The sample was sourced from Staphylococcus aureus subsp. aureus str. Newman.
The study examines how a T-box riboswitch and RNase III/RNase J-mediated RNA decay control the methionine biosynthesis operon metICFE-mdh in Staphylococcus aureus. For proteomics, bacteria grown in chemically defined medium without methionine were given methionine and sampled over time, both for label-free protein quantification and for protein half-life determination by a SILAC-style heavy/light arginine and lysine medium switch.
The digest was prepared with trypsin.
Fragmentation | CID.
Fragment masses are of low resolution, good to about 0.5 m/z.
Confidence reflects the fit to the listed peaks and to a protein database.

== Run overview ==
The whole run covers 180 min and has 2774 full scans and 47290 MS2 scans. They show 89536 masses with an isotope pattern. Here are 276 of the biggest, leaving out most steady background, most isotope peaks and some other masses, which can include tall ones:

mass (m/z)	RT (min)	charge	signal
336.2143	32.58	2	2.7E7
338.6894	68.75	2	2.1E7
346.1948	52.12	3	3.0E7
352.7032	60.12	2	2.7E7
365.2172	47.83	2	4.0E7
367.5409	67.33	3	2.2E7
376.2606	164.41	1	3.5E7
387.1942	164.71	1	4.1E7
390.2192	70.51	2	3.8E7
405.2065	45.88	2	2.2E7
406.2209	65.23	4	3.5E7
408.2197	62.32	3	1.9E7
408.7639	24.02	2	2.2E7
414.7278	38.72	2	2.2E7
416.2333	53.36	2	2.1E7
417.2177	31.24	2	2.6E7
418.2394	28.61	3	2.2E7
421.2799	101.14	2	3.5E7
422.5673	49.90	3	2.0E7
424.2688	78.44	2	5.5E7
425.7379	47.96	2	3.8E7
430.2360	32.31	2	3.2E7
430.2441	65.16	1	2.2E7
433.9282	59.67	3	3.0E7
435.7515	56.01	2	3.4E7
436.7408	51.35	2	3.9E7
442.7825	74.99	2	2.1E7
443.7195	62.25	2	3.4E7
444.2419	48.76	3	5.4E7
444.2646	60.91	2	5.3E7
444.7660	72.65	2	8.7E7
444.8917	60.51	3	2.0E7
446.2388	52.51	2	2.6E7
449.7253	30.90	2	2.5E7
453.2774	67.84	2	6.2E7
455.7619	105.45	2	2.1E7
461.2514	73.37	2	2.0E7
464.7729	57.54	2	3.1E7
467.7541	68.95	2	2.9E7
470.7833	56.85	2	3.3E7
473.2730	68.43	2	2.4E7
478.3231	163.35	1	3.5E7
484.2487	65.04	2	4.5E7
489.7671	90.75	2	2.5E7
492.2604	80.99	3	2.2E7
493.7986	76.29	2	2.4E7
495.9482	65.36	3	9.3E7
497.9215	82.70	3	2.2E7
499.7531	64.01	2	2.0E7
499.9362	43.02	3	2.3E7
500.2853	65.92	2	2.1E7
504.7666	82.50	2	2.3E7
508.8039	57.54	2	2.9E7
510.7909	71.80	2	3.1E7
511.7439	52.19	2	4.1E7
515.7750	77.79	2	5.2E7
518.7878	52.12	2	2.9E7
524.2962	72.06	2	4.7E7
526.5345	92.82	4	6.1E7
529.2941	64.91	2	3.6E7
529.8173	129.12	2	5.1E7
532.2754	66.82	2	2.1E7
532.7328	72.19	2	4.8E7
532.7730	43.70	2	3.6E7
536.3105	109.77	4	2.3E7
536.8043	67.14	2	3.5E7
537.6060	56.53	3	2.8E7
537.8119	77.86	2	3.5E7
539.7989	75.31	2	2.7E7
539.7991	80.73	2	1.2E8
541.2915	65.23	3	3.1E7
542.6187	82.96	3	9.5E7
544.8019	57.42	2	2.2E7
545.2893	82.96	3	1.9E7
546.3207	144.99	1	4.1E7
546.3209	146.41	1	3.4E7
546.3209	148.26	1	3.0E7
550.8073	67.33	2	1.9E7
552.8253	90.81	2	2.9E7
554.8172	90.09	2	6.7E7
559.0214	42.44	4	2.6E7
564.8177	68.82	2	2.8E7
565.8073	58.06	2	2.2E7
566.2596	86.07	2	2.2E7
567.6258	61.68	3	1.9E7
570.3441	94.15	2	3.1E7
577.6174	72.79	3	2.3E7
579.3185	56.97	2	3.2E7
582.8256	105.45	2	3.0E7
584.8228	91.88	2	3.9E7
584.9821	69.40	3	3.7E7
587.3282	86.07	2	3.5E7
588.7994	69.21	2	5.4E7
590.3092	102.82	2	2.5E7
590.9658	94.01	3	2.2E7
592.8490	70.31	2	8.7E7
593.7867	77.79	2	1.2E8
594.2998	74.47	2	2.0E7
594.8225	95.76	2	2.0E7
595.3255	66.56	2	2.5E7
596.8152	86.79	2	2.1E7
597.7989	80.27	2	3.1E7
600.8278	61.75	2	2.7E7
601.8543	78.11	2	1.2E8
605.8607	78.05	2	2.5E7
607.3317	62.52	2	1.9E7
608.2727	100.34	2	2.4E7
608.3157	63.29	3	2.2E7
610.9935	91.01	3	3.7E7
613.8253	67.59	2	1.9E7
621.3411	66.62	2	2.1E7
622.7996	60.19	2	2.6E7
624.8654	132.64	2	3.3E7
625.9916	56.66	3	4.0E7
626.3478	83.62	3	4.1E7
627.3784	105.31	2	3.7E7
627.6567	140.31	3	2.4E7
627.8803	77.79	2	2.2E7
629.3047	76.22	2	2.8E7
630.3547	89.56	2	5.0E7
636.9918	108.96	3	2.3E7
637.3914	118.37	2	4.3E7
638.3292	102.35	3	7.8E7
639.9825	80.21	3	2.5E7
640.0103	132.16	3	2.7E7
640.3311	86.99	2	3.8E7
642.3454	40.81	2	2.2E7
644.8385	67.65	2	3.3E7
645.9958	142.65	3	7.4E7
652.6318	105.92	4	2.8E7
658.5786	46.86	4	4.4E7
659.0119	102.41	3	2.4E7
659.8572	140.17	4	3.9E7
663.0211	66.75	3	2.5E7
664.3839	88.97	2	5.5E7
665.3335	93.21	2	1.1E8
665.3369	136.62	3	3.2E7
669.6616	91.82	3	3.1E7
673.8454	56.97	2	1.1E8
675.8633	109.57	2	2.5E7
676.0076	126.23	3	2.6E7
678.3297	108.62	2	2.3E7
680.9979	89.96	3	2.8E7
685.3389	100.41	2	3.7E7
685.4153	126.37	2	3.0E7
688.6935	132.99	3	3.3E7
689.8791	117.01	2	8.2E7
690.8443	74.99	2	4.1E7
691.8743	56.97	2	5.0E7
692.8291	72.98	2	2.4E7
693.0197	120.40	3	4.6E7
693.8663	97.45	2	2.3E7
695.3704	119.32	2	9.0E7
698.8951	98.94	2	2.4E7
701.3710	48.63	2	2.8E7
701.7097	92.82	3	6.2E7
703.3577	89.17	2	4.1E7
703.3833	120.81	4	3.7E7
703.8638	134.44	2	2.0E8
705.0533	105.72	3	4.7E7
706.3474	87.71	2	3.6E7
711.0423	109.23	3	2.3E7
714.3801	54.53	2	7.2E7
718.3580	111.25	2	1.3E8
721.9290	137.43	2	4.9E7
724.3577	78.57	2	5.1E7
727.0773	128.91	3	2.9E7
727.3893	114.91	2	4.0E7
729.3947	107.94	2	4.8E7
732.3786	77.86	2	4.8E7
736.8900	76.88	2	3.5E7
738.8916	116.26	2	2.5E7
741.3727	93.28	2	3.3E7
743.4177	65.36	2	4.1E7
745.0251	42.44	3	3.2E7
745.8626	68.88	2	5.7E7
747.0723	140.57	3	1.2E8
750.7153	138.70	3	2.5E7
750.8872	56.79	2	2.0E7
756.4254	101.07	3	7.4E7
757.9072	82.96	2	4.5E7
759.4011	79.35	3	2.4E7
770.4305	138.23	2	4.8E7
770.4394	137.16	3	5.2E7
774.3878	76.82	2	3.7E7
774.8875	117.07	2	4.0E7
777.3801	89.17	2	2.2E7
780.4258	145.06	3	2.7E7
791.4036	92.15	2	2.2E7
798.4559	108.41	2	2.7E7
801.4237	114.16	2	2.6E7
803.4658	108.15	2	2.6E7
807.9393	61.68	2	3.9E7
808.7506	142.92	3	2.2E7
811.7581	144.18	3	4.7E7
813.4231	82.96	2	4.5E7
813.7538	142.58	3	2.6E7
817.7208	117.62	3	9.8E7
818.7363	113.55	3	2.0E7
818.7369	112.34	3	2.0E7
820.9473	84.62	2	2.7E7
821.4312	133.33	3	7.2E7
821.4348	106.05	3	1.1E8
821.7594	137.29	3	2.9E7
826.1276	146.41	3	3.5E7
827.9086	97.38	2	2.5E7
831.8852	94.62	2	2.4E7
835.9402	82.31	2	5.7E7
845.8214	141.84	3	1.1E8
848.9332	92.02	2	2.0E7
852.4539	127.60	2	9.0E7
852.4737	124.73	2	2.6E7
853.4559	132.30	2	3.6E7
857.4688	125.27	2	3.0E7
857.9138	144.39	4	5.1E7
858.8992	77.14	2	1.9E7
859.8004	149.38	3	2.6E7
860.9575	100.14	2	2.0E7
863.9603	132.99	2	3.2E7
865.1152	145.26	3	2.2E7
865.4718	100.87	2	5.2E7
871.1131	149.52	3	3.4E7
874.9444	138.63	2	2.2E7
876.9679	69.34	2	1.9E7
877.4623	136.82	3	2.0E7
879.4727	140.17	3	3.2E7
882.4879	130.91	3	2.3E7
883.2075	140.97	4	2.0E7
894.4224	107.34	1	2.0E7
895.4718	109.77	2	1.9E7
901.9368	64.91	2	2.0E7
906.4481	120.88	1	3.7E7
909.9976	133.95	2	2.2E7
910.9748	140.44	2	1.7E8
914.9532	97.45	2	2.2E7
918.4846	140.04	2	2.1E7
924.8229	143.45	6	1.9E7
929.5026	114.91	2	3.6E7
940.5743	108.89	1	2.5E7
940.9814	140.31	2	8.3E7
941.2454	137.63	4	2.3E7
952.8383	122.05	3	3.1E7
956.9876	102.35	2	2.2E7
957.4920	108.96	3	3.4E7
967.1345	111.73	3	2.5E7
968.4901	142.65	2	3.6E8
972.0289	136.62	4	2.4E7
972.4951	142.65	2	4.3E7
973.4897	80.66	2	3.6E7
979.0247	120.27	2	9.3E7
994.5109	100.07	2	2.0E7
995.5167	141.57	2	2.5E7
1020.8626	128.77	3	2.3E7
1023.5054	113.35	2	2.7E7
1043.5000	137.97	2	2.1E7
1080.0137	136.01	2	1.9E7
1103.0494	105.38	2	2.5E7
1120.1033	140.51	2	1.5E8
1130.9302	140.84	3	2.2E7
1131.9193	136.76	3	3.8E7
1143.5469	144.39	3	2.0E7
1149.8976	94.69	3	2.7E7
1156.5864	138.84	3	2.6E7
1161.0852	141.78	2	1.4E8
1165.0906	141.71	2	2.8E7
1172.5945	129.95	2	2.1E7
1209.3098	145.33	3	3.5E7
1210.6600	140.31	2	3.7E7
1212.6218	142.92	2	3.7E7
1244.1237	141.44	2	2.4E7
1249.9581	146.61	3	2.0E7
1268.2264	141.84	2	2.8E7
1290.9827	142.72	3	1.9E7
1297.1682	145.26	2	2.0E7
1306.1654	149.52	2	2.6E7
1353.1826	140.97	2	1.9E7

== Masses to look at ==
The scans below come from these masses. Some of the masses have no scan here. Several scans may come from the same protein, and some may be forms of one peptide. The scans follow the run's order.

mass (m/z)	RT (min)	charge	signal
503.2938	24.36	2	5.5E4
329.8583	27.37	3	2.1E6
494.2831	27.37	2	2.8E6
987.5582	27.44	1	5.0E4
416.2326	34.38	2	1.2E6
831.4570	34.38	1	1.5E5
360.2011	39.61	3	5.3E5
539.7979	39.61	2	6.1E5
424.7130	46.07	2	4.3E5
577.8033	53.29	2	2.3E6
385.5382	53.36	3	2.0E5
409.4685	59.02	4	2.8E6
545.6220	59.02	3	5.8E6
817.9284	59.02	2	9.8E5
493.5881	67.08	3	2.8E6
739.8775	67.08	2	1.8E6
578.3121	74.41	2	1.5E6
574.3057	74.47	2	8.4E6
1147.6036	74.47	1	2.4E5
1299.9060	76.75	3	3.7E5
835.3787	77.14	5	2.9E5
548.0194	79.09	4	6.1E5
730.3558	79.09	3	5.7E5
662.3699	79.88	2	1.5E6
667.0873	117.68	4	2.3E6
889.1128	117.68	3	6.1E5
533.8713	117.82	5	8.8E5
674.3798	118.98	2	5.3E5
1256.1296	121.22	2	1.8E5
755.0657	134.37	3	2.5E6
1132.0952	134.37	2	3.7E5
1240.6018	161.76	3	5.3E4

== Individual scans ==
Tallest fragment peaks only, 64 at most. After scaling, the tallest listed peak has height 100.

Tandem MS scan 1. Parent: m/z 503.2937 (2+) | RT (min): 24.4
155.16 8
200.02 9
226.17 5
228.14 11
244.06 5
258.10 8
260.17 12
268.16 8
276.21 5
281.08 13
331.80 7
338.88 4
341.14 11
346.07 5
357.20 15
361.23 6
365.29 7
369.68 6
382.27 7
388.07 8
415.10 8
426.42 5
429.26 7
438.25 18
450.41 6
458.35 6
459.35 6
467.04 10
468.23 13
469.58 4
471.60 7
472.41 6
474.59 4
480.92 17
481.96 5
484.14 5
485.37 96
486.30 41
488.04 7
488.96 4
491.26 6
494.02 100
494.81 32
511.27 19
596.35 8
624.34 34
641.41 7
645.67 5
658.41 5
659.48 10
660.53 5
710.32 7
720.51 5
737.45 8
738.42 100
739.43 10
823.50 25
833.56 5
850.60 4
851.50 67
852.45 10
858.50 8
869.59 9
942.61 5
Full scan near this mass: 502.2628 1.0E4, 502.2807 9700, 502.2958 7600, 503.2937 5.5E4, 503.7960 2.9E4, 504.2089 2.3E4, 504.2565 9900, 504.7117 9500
Fragment annotation:
155.16	y1
382.27	y3
511.27	b4
624.34	b5
738.42	b6
851.50	b7
365.29	y3-NH3
833.56	b7-H2O
596.35	a5
823.50	a7
268.16	a2 or y2
494.02	precursor-H2O^2
739.43	b6 13C
852.45	b7 13C
Proposed sequence: R(+10.01)ETNLNIK(+8.01)
ID confidence: confident

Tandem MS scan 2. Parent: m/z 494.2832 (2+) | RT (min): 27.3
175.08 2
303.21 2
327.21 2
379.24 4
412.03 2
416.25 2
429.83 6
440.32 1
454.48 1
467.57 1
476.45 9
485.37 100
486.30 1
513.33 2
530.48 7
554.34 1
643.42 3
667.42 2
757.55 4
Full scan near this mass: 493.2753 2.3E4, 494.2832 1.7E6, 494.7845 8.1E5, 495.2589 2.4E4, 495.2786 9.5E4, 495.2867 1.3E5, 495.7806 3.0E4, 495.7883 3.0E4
Fragment annotation:
175.08	y1
303.21	y2
416.25	y3
530.48	y4
643.42	y5
757.55	y6
379.24	y6^2
429.83	y7^2
485.37	precursor-H2O^2
Proposed sequence: ETNLNIKR
ID confidence: confident

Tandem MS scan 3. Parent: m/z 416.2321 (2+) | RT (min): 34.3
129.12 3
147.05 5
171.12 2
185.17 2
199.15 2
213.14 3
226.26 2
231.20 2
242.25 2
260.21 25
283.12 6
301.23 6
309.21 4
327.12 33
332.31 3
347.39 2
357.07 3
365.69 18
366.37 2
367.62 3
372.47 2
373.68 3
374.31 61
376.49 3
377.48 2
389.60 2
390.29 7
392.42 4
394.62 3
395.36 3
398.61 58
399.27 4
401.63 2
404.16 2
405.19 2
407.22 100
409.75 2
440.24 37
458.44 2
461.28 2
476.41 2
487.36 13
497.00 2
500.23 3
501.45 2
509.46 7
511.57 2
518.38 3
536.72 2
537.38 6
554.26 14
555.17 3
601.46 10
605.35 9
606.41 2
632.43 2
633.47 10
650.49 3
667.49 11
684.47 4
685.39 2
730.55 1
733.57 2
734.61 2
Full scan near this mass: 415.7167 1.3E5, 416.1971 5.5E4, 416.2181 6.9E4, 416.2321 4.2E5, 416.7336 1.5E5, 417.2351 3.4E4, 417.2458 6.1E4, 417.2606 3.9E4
Compared with scan 2, this peptide measures about 156.10 Da lighter. Moved by the same mass: scan 2's y2 to 147.05 (y1 here), y3 to 260.21 (y2 here), y4 to 374.31 (y3 here), y5 to 487.36 (y4 here), y6 to 601.46 (y5 here).
Fragment annotation:
147.05	y1
260.21	y2
374.31	y3
487.36	y4
601.46	y5
301.23	y5^2
129.12	y1-H2O
684.47	y6-H2O
213.14	b2-H2O
327.12	b3-H2O
440.24	b4-H2O
554.26	b5-H2O
667.49	b6-H2O
407.22	precursor-H2O^2
555.17	b5-H2O 13C
Proposed sequence: ETNLNIK
ID confidence: confident

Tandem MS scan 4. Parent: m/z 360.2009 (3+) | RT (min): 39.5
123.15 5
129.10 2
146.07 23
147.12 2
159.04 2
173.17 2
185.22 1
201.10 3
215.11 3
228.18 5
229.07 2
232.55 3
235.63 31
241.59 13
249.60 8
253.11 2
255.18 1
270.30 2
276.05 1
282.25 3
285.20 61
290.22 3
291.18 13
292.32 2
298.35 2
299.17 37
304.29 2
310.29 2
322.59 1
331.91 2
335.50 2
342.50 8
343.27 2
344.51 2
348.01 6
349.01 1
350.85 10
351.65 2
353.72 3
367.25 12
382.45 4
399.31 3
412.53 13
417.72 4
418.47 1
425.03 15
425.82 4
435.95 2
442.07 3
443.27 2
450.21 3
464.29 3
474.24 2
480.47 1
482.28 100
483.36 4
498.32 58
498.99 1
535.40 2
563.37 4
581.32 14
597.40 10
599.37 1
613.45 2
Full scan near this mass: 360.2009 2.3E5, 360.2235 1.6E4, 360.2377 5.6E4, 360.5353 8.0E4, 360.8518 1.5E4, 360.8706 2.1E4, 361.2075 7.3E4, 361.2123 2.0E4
Fragment annotation:
310.29	y2
367.25	y3
482.28	y4
241.59	y4^2
581.32	y5
291.18	y5^2
270.30	b2
399.31	b3
498.32	b4
249.60	b4^2
597.40	b5
299.17	b5^2
Proposed sequence: IREVVDGYK
ID confidence: confident

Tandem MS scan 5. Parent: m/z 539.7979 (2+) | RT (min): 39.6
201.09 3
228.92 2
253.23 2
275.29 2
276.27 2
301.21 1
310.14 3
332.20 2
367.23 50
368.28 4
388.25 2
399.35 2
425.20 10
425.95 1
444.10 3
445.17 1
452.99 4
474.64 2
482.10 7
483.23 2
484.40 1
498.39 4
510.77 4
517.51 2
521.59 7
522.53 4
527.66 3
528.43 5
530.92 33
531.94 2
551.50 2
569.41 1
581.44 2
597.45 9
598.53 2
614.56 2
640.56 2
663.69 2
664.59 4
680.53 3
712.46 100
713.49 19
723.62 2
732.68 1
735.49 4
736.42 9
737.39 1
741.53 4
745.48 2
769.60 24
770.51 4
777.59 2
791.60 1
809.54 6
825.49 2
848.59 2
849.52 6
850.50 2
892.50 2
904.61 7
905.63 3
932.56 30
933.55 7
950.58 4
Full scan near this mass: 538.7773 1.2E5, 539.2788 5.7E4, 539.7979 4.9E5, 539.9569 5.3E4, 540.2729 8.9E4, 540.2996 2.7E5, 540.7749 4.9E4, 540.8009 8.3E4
Same neutral mass as scan 4, at another charge and at about the same time. Shared peaks include scan 4's b4, b5, y2, y3 and y5.
Fragment annotation:
310.14	y2
367.23	y3
581.44	y5
680.53	y6
809.54	y7
498.39	b4
597.45	b5
712.46	b6
769.60	b7
932.56	b8
741.53	a7
530.92	precursor-H2O^2
368.28	y3 13C
598.53	b5 13C
713.49	b6 13C
770.51	b7 13C
933.55	b8 13C
Proposed sequence: IREVVDGYK
ID confidence: confident

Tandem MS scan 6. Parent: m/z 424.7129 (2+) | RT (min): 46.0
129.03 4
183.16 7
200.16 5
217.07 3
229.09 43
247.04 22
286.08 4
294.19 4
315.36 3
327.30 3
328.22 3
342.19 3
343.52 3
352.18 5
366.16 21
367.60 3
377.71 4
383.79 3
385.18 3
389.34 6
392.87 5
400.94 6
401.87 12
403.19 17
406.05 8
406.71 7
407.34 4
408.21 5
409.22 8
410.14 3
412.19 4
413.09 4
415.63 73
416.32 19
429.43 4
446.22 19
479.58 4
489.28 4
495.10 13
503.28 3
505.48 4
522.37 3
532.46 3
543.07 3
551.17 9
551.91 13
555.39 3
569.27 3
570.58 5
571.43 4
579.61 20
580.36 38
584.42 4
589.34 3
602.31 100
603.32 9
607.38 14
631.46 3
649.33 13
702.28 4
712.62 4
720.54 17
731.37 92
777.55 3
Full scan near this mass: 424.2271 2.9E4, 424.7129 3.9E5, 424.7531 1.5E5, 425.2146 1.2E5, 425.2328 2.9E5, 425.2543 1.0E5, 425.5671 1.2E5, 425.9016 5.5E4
Fragment annotation:
247.04	y2
403.19	y4
649.33	y6
200.16	b2
446.22	b4
503.28	b5
602.31	b6
731.37	b7
366.16	b7^2
229.09	y2-H2O
328.22	y3-H2O
385.18	y4-H2O
183.16	b2-NH3
415.63	precursor-H2O^2
603.32	b6 13C
Proposed sequence: AKDMGVEV
ID confidence: confident

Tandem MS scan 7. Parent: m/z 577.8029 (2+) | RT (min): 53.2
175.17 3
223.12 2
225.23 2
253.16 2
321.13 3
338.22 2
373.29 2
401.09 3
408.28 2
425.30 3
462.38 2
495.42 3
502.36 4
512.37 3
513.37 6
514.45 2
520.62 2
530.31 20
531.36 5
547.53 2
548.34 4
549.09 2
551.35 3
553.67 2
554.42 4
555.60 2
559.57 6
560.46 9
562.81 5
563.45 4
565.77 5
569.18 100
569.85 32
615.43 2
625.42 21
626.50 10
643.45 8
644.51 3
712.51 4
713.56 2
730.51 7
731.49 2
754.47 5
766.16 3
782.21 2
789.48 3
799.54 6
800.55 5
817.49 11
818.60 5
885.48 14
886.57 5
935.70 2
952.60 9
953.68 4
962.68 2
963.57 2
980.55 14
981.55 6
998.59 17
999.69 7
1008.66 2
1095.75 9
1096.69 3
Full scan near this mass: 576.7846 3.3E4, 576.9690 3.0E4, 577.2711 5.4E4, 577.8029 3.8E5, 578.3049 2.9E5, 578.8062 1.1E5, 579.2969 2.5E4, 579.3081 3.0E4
Fragment annotation:
175.17	y1
338.22	y2
425.30	y3
625.42	y5
754.47	y6
885.48	y7
998.59	y8
530.31	b4
643.45	b5
730.51	b6
817.49	b7
980.55	b8
321.13	y2-NH3
408.28	y3-NH3
513.37	b4-NH3
712.51	b6-H2O
799.54	b7-H2O
373.29	a3
502.36	a4
615.43	a5
789.48	a7
952.60	a8
569.18	precursor-H2O^2
514.45	b4-NH3 13C
531.36	b4 13C
626.50	y5 13C
644.51	b5 13C
731.49	b6 13C
818.60	b7 13C
886.57	y7 13C
999.69	y8 13C
Proposed sequence: RLMEISSYR
ID confidence: confident

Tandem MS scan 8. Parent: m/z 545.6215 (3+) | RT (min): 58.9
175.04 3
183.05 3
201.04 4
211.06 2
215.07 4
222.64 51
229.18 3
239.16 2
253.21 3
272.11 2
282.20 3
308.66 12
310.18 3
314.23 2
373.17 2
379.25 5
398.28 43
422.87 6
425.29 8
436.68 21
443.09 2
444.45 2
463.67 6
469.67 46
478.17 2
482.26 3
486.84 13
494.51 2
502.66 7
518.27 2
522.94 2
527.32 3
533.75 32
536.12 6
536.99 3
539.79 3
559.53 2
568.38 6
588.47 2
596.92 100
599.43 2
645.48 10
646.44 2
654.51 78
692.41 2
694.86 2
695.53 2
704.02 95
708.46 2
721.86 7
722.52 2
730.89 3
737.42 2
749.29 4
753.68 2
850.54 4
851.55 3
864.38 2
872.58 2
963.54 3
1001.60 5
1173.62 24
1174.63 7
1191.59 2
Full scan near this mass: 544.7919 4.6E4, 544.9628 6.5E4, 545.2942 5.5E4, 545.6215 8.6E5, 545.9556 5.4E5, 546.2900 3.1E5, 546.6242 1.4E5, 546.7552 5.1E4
Fragment annotation:
175.04	y1
444.45	y3
222.64	y3^2
308.66	y5^2
422.87	y7^2
486.84	y8^2
568.38	y9^2
596.92	y10^2
398.28	y10^3
654.51	y11^2
704.02	y12^2
469.67	y12^3
229.18	b2
1191.59	b11
730.89	b13^2
211.06	b2-H2O
310.18	b3-H2O
425.29	b4-H2O
482.26	b5-H2O
1173.62	b11-H2O
201.04	a2
436.68	b8-H2O^2 or y11^3
645.48	y11-H2O^2 or b6-H2O
539.79	precursor-H2O^3
1174.63	b11-H2O 13C
Proposed sequence: EVVDGYKVEGDLRR
ID confidence: confident

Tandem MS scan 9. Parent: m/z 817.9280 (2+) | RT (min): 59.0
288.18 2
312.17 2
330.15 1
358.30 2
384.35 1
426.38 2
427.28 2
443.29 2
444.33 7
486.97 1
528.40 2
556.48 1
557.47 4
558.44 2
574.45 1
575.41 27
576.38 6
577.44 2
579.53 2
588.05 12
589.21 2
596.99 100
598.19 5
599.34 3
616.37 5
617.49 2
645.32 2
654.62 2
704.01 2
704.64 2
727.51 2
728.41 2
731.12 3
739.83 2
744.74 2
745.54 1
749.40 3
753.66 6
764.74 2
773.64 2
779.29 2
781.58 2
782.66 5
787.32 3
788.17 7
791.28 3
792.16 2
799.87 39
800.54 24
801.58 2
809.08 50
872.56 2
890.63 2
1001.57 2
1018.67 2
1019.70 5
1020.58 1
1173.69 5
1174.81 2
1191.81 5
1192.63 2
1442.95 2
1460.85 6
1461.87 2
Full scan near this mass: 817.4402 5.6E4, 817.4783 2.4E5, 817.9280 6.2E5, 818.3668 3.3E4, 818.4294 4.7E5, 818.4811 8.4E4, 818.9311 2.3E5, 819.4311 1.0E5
Same neutral mass as scan 8, at another charge and at about the same time. Recurring here: scan 8's b11, b13^2, y3, y10^2 and y11^2.
Fragment annotation:
444.33	y3
616.37	y5
596.99	y10^2
654.62	y11^2
753.66	y13^2
791.28	b7
890.63	b8
1019.70	b9
1191.81	b11
1460.85	b13
731.12	b13^2
728.41	y6-NH3
1001.57	b9-H2O
1173.69	b11-H2O
1442.95	b13-H2O
588.05	y10-H2O^2 or b11-NH3^2
809.08	precursor-H2O^2
617.49	y5 13C
792.16	b7 13C
1020.58	b9 13C
1461.87	b13 13C
Proposed sequence: EVVDGYKVEGDLRR
ID confidence: confident

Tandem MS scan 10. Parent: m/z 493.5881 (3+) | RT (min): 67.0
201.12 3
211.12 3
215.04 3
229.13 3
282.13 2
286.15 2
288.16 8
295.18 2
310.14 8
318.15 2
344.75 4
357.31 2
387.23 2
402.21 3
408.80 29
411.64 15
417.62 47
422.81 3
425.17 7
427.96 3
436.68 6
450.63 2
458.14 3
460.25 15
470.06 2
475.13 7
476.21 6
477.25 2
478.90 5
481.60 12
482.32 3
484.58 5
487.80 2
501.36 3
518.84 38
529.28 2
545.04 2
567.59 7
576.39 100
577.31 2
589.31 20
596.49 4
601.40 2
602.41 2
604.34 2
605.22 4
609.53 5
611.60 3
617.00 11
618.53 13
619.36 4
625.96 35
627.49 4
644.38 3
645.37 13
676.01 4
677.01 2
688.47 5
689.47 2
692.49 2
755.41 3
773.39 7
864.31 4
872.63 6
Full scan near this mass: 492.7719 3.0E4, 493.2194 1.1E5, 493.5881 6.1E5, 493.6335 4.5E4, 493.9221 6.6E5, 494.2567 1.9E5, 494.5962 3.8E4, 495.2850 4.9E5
Relative to scan 9, this peptide measures about 156.10 Da lighter. Shifted by that mass, divided by the ion's charge: scan 9's y3 to 288.16 (y2 here), y5 to 460.25 (y4 here), y10^2 to 518.84 (y9^2 here), y11^2 to 576.39 (y10^2 here).
Fragment annotation:
288.16	y2
460.25	y4
589.31	y5
688.47	y6
344.75	y6^2
408.80	y7^2
518.84	y9^2
576.39	y10^2
625.96	y11^2
417.62	y11^3
229.13	b2
617.00	y11-H2O^2
411.64	y11-H2O^3
211.12	b2-H2O
310.14	b3-H2O
425.17	b4-H2O
645.37	b6-H2O
201.12	a2
481.60	y8-H2O^2 or y8-NH3^2
689.47	y6 13C
Proposed sequence: EVVDGYKVEGDLR
ID confidence: confident

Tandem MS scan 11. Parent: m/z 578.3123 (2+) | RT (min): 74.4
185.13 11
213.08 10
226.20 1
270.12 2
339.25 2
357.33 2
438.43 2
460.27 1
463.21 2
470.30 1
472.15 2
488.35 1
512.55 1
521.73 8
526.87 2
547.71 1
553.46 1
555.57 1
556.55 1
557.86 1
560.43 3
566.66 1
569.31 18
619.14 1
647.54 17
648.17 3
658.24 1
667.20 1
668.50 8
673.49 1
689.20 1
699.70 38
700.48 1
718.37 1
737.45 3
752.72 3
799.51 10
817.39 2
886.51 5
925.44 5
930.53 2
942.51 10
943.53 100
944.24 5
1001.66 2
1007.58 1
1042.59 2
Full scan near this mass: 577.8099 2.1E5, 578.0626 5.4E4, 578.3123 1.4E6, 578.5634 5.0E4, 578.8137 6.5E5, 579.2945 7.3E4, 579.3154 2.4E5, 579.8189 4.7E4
Fragment annotation:
438.43	y4
668.50	y6
799.51	y7
886.51	y8
943.53	y9
472.15	y9^2
1042.59	y10
521.73	y10^2
213.08	b2
488.35	b5
718.37	b7
817.39	b8
930.53	b9
925.44	y9-H2O
185.13	a2
569.31	precursor-H2O^2
Proposed sequence: LVGSMDDVIAK(+8.01)
ID confidence: confident

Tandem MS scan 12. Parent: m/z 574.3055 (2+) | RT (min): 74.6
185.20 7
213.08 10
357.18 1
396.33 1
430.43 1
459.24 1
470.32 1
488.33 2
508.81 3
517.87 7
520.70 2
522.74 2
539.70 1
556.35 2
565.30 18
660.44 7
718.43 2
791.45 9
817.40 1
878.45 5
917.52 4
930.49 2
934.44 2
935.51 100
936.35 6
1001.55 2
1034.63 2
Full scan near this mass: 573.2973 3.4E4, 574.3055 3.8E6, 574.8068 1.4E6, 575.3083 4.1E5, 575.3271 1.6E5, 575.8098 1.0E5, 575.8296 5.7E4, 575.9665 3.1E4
Relative to scan 11, the neutral mass is about 8.01 Da lighter. Shared peaks include scan 11's b2, b5, b7, b8 and b9. Shifted by that mass: scan 11's y4 to 430.43, y6 to 660.44, y7 to 791.45, y8 to 878.45, y9 to 935.51.
Fragment annotation:
430.43	y4
660.44	y6
791.45	y7
878.45	y8
935.51	y9
1034.63	y10
517.87	y10^2
213.08	b2
488.33	b5
718.43	b7
817.40	b8
930.49	b9
1001.55	b10
917.52	y9-H2O
508.81	y10-H2O^2
470.32	b5-H2O
185.20	a2
565.30	precursor-H2O^2
936.35	y9 13C
Proposed sequence: LVGSMDDVIAK
ID confidence: confident

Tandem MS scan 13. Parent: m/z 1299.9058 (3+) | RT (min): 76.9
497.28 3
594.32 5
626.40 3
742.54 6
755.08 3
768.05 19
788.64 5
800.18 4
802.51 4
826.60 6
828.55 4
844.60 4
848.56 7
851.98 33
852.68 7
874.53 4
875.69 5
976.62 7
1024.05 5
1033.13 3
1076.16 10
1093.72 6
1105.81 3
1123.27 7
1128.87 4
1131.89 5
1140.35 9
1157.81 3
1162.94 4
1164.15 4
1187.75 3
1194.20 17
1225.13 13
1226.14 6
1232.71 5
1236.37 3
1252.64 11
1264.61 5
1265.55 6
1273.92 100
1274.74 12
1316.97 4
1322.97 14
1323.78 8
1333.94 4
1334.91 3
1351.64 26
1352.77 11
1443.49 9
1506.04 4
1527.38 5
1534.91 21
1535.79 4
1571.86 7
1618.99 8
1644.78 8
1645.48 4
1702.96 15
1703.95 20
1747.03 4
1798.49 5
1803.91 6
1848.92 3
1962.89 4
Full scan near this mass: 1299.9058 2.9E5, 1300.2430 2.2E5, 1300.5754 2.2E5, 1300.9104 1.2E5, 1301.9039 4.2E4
Fragment annotation:
497.28	y4
788.64	y6
875.69	y7
976.62	y8
1534.91	y13
768.05	y13^2
1702.96	y15
851.98	y15^2
1803.91	y16
1076.16	y19^2
1140.35	y20^2
1225.13	y22^2
1273.92	y23^2
1194.20	y31^3
1252.64	b10
1351.64	b11
1506.04	b13
1618.99	b14
1747.03	b15
1962.89	b17
848.56	b7-H2O
1322.97	y11 or y24^2
1352.77	b11 13C
1535.79	y13 13C
1703.95	y15 13C
Proposed sequence: TTDYEKQEQEVPGLQSEMTPAPDC(+57.02)GETSYQGHQR selected as M+1
ID confidence: likely
Other candidates: TTDYEKQEQEVPGLQ(+0.98)SEMTPAPDC(+57.02)GETSYQGHQR [unlikely]
The 1 Da shift has two readings: isotope or deamidation.

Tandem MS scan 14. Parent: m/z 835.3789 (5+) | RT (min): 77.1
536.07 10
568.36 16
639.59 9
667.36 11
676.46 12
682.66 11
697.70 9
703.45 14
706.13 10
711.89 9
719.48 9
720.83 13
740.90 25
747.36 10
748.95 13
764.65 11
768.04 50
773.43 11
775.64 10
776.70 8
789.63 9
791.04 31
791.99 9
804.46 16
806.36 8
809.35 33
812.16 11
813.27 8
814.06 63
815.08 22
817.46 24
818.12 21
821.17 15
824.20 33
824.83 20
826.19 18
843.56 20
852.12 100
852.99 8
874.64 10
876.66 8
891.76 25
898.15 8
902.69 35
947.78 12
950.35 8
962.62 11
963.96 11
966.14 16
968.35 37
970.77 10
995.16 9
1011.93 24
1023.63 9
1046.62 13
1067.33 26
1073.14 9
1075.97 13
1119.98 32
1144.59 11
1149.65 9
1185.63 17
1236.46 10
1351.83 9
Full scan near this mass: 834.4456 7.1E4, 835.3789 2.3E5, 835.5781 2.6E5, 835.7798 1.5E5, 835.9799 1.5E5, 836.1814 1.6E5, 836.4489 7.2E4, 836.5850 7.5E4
Fragment annotation:
719.48	y12^2
768.04	y13^2
852.12	y15^2
902.69	y16^2
1075.97	y19^2
968.35	y26^3
764.65	b12^2
814.06	b13^2
1119.98	b19^2
824.20	b21^3
Proposed sequence: FKTTDYEKQEQEVPGLQSEMTPAPDC(+57.02)GETSYQGHQR selected as M+1
ID confidence: possible
Other candidates: FKTTDYEKQEQ(+0.98)EVPGLQSEMTPAPDC(+57.02)GETSYQGHQR [unlikely]; FKTTDYEKQ(+0.98)EQEVPGLQSEMTPAPDC(+57.02)GETSYQGHQR [unlikely]; FKTTDYEKQEQEVPGLQ(+0.98)SEMTPAPDC(+57.02)GETSYQGHQR [unlikely]
The 1 Da shift has two readings: isotope or deamidation.

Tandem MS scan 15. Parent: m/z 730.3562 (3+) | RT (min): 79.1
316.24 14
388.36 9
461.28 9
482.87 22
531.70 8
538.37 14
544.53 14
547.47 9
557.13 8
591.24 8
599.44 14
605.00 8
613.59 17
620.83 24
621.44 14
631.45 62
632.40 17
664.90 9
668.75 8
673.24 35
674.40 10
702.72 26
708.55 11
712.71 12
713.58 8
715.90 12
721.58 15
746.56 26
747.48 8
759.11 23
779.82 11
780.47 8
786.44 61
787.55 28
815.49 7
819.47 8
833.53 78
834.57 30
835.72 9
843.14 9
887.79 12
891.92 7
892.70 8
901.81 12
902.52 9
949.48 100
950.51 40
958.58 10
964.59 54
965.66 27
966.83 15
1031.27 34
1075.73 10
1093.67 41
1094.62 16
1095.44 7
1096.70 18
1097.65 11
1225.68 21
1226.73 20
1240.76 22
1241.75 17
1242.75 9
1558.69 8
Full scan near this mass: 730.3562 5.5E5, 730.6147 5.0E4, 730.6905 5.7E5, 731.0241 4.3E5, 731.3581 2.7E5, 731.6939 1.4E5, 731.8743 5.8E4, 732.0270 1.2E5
Fragment annotation:
388.36	y3
544.53	y5
631.45	y6
746.56	y7
833.53	y8
964.59	y9
482.87	y9^2
1093.67	y10
547.47	y10^2
1240.76	y11
620.83	y11^2
702.72	y12^2
759.11	y13^2
673.24	b6
786.44	b7
949.48	b8
1096.70	b9
1225.68	b10
613.59	b10^2
1558.69	b13
779.82	b13^2
815.49	y8-H2O
538.37	y10-H2O^2
843.14	b15-H2O^2
316.24	y6^2 or y9-H2O^3
901.81	b16^2 or y16^2
632.40	y6 13C
674.40	b6 13C
747.48	y7 13C
787.55	b7 13C
834.57	y8 13C
950.51	b8 13C
965.66	y9 13C
1094.62	y10 13C
1097.65	b9 13C
1226.73	b10 13C
1241.75	y11 13C
Proposed sequence: TREGNDLYFEMSDSGVIKK
ID confidence: confident

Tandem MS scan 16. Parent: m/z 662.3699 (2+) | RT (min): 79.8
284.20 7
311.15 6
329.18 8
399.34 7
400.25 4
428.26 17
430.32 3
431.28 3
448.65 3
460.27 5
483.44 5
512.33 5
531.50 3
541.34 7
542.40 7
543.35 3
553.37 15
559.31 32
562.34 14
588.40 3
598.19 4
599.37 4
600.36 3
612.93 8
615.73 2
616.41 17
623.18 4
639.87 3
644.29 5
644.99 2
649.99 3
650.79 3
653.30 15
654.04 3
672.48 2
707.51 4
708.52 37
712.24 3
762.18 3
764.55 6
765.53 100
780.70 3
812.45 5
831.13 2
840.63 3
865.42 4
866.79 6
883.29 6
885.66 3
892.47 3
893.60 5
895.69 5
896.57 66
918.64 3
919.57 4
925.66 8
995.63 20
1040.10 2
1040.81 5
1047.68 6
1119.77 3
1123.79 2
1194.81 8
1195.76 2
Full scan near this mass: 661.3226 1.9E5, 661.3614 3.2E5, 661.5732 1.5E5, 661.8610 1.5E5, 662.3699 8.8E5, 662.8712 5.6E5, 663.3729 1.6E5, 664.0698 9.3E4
Fragment annotation:
284.20	y2
399.34	y3
512.33	y4
708.52	y6
765.53	y7
896.57	y8
995.63	y9
1123.79	y10
562.34	y10^2
612.93	y11^2
329.18	b3
428.26	b4
559.31	b5
616.41	b6
812.45	b8
925.66	b9
553.37	y10-H2O^2
311.15	b3-H2O
541.34	b5-H2O
588.40	a6
653.30	precursor-H2O^2
Proposed sequence: VTQVMGPVIDVR(+10.01)
ID confidence: confident

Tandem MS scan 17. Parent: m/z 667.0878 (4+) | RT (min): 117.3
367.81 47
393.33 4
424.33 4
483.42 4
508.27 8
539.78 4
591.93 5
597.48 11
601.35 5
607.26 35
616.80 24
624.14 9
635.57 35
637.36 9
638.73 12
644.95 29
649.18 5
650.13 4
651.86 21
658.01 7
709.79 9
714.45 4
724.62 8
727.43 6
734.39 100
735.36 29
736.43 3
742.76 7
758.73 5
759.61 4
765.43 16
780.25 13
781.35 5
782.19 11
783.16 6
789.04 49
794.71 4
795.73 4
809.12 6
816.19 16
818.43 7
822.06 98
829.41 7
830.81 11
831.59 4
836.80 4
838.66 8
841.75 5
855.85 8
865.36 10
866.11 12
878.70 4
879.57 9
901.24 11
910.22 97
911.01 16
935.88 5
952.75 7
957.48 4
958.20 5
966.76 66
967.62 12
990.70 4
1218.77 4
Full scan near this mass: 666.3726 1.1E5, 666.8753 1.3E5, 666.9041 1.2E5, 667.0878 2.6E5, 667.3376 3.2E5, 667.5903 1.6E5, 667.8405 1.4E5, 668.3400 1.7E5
Fragment annotation:
393.33	y3
508.27	y4
637.36	y5
734.39	y6
367.81	y6^2
424.33	y7^2
724.62	y12^2
838.66	y14^2
952.75	y16^2
635.57	y16^3
765.43	y19^3
789.04	y20^3
822.06	y21^3
990.70	b9
1218.77	b11
910.22	b16^2
607.26	b16^3
966.76	b17^2
644.95	b17^3
901.24	b16-H2O^2
782.19	y13^2 or b21^3
735.36	y6 13C
Proposed sequence: TTVANFKDILDGKYDHIPEDAFR
ID confidence: confident

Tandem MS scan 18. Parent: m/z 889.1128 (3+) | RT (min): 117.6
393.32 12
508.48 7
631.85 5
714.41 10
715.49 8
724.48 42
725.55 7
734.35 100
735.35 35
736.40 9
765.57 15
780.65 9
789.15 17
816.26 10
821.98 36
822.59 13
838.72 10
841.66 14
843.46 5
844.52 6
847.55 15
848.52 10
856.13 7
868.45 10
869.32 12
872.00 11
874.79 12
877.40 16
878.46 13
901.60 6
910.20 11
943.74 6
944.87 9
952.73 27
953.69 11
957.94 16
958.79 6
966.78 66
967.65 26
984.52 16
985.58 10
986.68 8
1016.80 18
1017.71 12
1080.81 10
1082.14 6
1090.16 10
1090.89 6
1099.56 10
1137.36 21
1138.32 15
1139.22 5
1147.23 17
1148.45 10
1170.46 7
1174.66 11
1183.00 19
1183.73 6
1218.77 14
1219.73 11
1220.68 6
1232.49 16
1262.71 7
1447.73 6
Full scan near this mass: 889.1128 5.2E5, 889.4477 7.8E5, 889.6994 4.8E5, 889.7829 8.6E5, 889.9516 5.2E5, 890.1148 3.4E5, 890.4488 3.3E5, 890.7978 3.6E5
The same neutral mass as scan 17, in a different charge state and at about the same time. Recurring here: that scan's y3, y4, y6, y12^2, y14^2, y16^2, y20^3 and y21^3.
Fragment annotation:
393.32	y3
508.48	y4
734.35	y6
847.55	y7
984.52	y8
1099.56	y9
1262.71	y10
631.85	y10^2
1447.73	y12
724.48	y12^2
838.72	y14^2
952.73	y16^2
1016.80	y17^2
1090.16	y18^2
1147.23	y19^2
1183.00	y20^2
789.15	y20^3
1232.49	y21^2
821.98	y21^3
877.40	b8
1218.77	b11
841.66	b15^2
910.20	b16^2
966.78	b17^2
1137.36	b20^2
735.35	y6 13C
848.52	y7 13C
985.58	y8 13C
1219.73	b11 13C
Proposed sequence: TTVANFKDILDGKYDHIPEDAFR
ID confidence: confident

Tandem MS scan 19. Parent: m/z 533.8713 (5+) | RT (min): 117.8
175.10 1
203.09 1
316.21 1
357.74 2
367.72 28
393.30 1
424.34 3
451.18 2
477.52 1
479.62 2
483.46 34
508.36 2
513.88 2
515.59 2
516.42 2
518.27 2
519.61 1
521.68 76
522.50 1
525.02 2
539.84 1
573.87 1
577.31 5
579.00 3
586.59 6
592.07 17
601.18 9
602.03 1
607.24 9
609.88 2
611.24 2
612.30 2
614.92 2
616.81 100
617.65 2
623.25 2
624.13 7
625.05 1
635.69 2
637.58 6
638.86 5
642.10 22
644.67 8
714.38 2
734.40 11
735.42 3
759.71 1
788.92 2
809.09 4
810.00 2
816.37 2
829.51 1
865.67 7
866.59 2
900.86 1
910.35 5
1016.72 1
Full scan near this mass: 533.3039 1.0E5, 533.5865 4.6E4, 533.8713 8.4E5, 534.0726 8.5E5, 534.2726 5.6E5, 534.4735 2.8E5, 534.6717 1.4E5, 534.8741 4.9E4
Same neutral mass as scan 17, in a different charge state and at about the same time. The peaks in common include that scan's b16^3, b17^3, y6, y6^2, y7^2 and y20^3.
Fragment annotation:
734.40	y6
367.72	y6^2
424.34	y7^2
483.46	y12^3
521.68	y13^3
788.92	y20^3
609.88	b11^2
607.24	b16^3
644.67	b17^3
735.42	y6 13C
Proposed sequence: TTVANFKDILDGKYDHIPEDAFR
ID confidence: confident

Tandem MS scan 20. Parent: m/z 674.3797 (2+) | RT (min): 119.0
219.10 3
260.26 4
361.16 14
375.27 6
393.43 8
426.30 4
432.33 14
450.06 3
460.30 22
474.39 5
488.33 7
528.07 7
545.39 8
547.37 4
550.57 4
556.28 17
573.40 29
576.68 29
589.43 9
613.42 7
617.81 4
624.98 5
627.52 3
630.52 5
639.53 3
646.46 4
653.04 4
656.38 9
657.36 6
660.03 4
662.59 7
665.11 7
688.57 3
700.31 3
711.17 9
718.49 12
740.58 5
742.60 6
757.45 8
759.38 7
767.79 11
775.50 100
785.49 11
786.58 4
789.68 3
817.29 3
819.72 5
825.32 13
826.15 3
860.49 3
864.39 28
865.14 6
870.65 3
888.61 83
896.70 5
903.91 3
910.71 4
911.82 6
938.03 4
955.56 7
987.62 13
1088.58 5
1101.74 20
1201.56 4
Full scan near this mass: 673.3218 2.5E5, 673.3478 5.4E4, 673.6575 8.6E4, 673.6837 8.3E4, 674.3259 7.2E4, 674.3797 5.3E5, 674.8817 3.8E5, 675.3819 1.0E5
Fragment annotation:
260.26	y2
375.27	y3
488.33	y4
589.43	y5
718.49	y6
775.50	y7
888.61	y8
987.62	y9
1101.74	y10
624.98	y11^2
361.16	b3
460.30	b4
573.40	b5
630.52	b6
759.38	b7
860.49	b8
1088.58	b10
1201.56	b11
757.45	y7-H2O
556.28	b5-NH3
613.42	b6-NH3
955.56	b9-H2O
432.33	a4
545.39	a5
Proposed sequence: VFNVLGETIDLK
ID confidence: confident

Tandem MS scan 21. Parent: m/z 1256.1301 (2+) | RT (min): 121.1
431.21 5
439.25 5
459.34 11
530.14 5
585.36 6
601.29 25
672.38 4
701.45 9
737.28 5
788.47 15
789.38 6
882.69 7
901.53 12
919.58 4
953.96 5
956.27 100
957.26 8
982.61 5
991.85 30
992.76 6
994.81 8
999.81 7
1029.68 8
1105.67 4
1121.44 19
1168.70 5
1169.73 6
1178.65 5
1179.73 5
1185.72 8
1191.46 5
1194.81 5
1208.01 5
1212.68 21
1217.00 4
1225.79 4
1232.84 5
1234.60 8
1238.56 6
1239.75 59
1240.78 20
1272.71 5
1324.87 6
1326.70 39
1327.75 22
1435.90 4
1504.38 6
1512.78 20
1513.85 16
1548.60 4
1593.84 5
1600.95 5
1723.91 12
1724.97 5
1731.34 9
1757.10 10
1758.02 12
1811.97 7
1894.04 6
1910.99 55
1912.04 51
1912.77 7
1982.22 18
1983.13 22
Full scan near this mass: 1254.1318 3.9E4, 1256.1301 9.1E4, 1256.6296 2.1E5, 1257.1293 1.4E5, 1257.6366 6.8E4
Fragment annotation:
459.34	y4
701.45	y7
788.47	y8
901.53	y9
1029.68	y10
1239.75	y12
1326.70	y13
1512.78	y14
1757.10	y16
1910.99	y18
956.27	y18^2
1982.22	y19
991.85	y19^2
1121.44	y21^2
431.21	b3
530.14	b4
601.29	b5
1185.72	b10
1272.71	b11
1723.91	b15
1894.04	y18-NH3
737.28	b7-H2O
982.61	b9-NH3
1168.70	b10-NH3
1593.84	b14-NH3
789.38	y8 13C
1240.78	y12 13C
1327.75	y13 13C
1513.85	y14 13C
1724.97	b15 13C
1758.02	y16 13C
1912.04	y18 13C
1983.13	y19 13C
Proposed sequence: (+57.02)-VNC(+57.02)VAPGPFWSPLQISGGQPQSK
ID confidence: likely

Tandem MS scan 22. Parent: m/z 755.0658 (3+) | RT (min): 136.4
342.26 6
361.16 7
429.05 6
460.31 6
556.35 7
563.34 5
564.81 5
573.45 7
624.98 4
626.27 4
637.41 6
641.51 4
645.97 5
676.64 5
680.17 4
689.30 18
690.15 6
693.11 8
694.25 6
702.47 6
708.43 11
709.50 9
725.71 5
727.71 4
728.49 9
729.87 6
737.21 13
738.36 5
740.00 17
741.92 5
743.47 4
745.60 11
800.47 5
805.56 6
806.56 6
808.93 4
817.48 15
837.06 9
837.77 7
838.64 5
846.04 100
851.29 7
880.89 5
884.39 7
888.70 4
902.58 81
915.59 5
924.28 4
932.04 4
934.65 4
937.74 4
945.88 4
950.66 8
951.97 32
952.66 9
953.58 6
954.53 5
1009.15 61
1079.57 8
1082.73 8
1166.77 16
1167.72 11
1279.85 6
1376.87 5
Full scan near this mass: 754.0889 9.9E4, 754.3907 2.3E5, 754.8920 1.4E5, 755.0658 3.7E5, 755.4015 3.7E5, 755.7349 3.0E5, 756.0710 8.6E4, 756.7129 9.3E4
Against scan 20, the neutral mass is about 915.43 Da heavier. Shared peaks include scan 20's b4 and b5. Shifted by that mass, divided by the ion's charge: scan 20's y11^2 to 1082.73 (y19^2 here).
Fragment annotation:
563.34	y5
805.56	y7
645.97	y11^2
702.47	y12^2
817.48	y14^2
846.04	y15^2
902.58	y16^2
1009.15	y18^2
1082.73	y19^2
460.31	b4
573.45	b5
729.87	b13^2
837.06	y15-H2O^2
556.35	b5-NH3
951.97	y17^2 or b17^2
Proposed sequence: VFNVLGETIDLKEEISDSVR
ID confidence: confident

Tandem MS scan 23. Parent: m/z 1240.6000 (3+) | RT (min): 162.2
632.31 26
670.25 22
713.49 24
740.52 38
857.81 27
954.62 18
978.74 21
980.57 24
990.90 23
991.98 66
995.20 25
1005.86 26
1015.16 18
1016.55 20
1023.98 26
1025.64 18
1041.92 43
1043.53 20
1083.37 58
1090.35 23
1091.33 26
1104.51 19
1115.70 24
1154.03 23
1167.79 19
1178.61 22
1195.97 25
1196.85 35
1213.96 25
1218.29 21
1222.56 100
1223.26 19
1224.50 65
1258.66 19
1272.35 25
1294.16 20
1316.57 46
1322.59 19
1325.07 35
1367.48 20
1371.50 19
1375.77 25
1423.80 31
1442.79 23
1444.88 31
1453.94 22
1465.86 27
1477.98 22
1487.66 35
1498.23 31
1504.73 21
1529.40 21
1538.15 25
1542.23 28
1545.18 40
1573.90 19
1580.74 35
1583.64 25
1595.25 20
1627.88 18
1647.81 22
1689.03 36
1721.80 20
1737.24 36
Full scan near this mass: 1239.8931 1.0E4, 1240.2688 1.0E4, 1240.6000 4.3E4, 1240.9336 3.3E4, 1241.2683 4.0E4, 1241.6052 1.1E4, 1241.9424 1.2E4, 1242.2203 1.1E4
Fragment annotation:
1627.88	y16
1178.61	b22^2
1444.88	b27^2
1595.25	b31^2
1737.24	b34^2
1258.66	b12-NH3
1371.50	b26^2 or b13-NH3
Proposed sequence: AGQPVELC(+57.02)GTYVLLASEESSYTTGQVFGVSGGVQID selected as M+1
ID confidence: possible

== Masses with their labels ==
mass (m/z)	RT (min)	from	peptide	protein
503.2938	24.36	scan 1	R(+10.01)ETNLNIK(+8.01)	rpsM
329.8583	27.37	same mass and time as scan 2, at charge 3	ETNLNIKR	rpsM
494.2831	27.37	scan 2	ETNLNIKR	rpsM
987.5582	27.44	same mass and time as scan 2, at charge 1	ETNLNIKR	rpsM
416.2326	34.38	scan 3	ETNLNIK	rpsM
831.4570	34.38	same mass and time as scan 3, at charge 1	ETNLNIK	rpsM
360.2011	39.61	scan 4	IREVVDGYK	rpsM
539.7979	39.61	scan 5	IREVVDGYK	rpsM
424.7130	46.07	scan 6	AKDMGVEV	atpD
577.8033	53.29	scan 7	RLMEISSYR	rpsM
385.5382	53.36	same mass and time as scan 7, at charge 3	RLMEISSYR	rpsM
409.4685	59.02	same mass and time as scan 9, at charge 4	EVVDGYKVEGDLRR	rpsM
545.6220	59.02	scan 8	EVVDGYKVEGDLRR	rpsM
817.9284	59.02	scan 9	EVVDGYKVEGDLRR	rpsM
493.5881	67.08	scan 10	EVVDGYKVEGDLR	rpsM
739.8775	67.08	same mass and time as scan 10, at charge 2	EVVDGYKVEGDLR	rpsM
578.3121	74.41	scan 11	LVGSMDDVIAK(+8.01)	atpD
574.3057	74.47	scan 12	LVGSMDDVIAK	atpD
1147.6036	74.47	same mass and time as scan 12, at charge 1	LVGSMDDVIAK	atpD
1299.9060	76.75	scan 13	TTDYEKQEQEVPGLQSEMTPAPDC(+57.02)GETSYQGHQR selected as M+1 (uncertain)	Oxidoreductase, short chain dehydrogenase/reductase family protein (A0A0H3KEP6)
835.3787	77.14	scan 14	FKTTDYEKQEQEVPGLQSEMTPAPDC(+57.02)GETSYQGHQR selected as M+1 (uncertain)	Oxidoreductase, short chain dehydrogenase/reductase family protein (A0A0H3KEP6)
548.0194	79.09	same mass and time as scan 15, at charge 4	TREGNDLYFEMSDSGVIKK	atpD
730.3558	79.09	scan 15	TREGNDLYFEMSDSGVIKK	atpD
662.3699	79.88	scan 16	VTQVMGPVIDVR(+10.01)	atpD
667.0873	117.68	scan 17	TTVANFKDILDGKYDHIPEDAFR	atpD
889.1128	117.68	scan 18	TTVANFKDILDGKYDHIPEDAFR	atpD
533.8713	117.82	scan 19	TTVANFKDILDGKYDHIPEDAFR	atpD
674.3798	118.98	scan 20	VFNVLGETIDLK	atpD
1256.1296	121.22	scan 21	(+57.02)-VNC(+57.02)VAPGPFWSPLQISGGQPQSK (uncertain)	Oxidoreductase, short chain dehydrogenase/reductase family protein (A0A0H3KEP6), if the peptide is right
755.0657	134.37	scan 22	VFNVLGETIDLKEEISDSVR	atpD
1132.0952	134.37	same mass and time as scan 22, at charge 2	VFNVLGETIDLKEEISDSVR	atpD
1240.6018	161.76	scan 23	AGQPVELC(+57.02)GTYVLLASEESSYTTGQVFGVSGGVQID selected as M+1 (uncertain)	Oxidoreductase, short chain dehydrogenase/reductase family protein (A0A0H3KEP6), if the peptide is right

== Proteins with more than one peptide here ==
- Scans 1, 2, 3, 4, 5, 7, 8, 9 and 10: 7 peptides of Small ribosomal subunit protein uS13 (rpsM, A6QJ68). These scans cover residues 56-87 of its 121 residues.
- Scans 6, 11, 12, 15, 16, 17, 18, 19, 20 and 22: 7 peptides of ATP synthase subunit beta (atpD, A6QIU7). These scans cover residues 6-17, 92-111, 189-207 and 429-470 of its 470 residues.
- Scans 13 and 14: 2 peptides of Oxidoreductase, short chain dehydrogenase/reductase family protein (NWMN_2229, A0A0H3KEP6). These scans cover residues 10-45 of its 293 residues. Scans 21 and 23 may belong here too.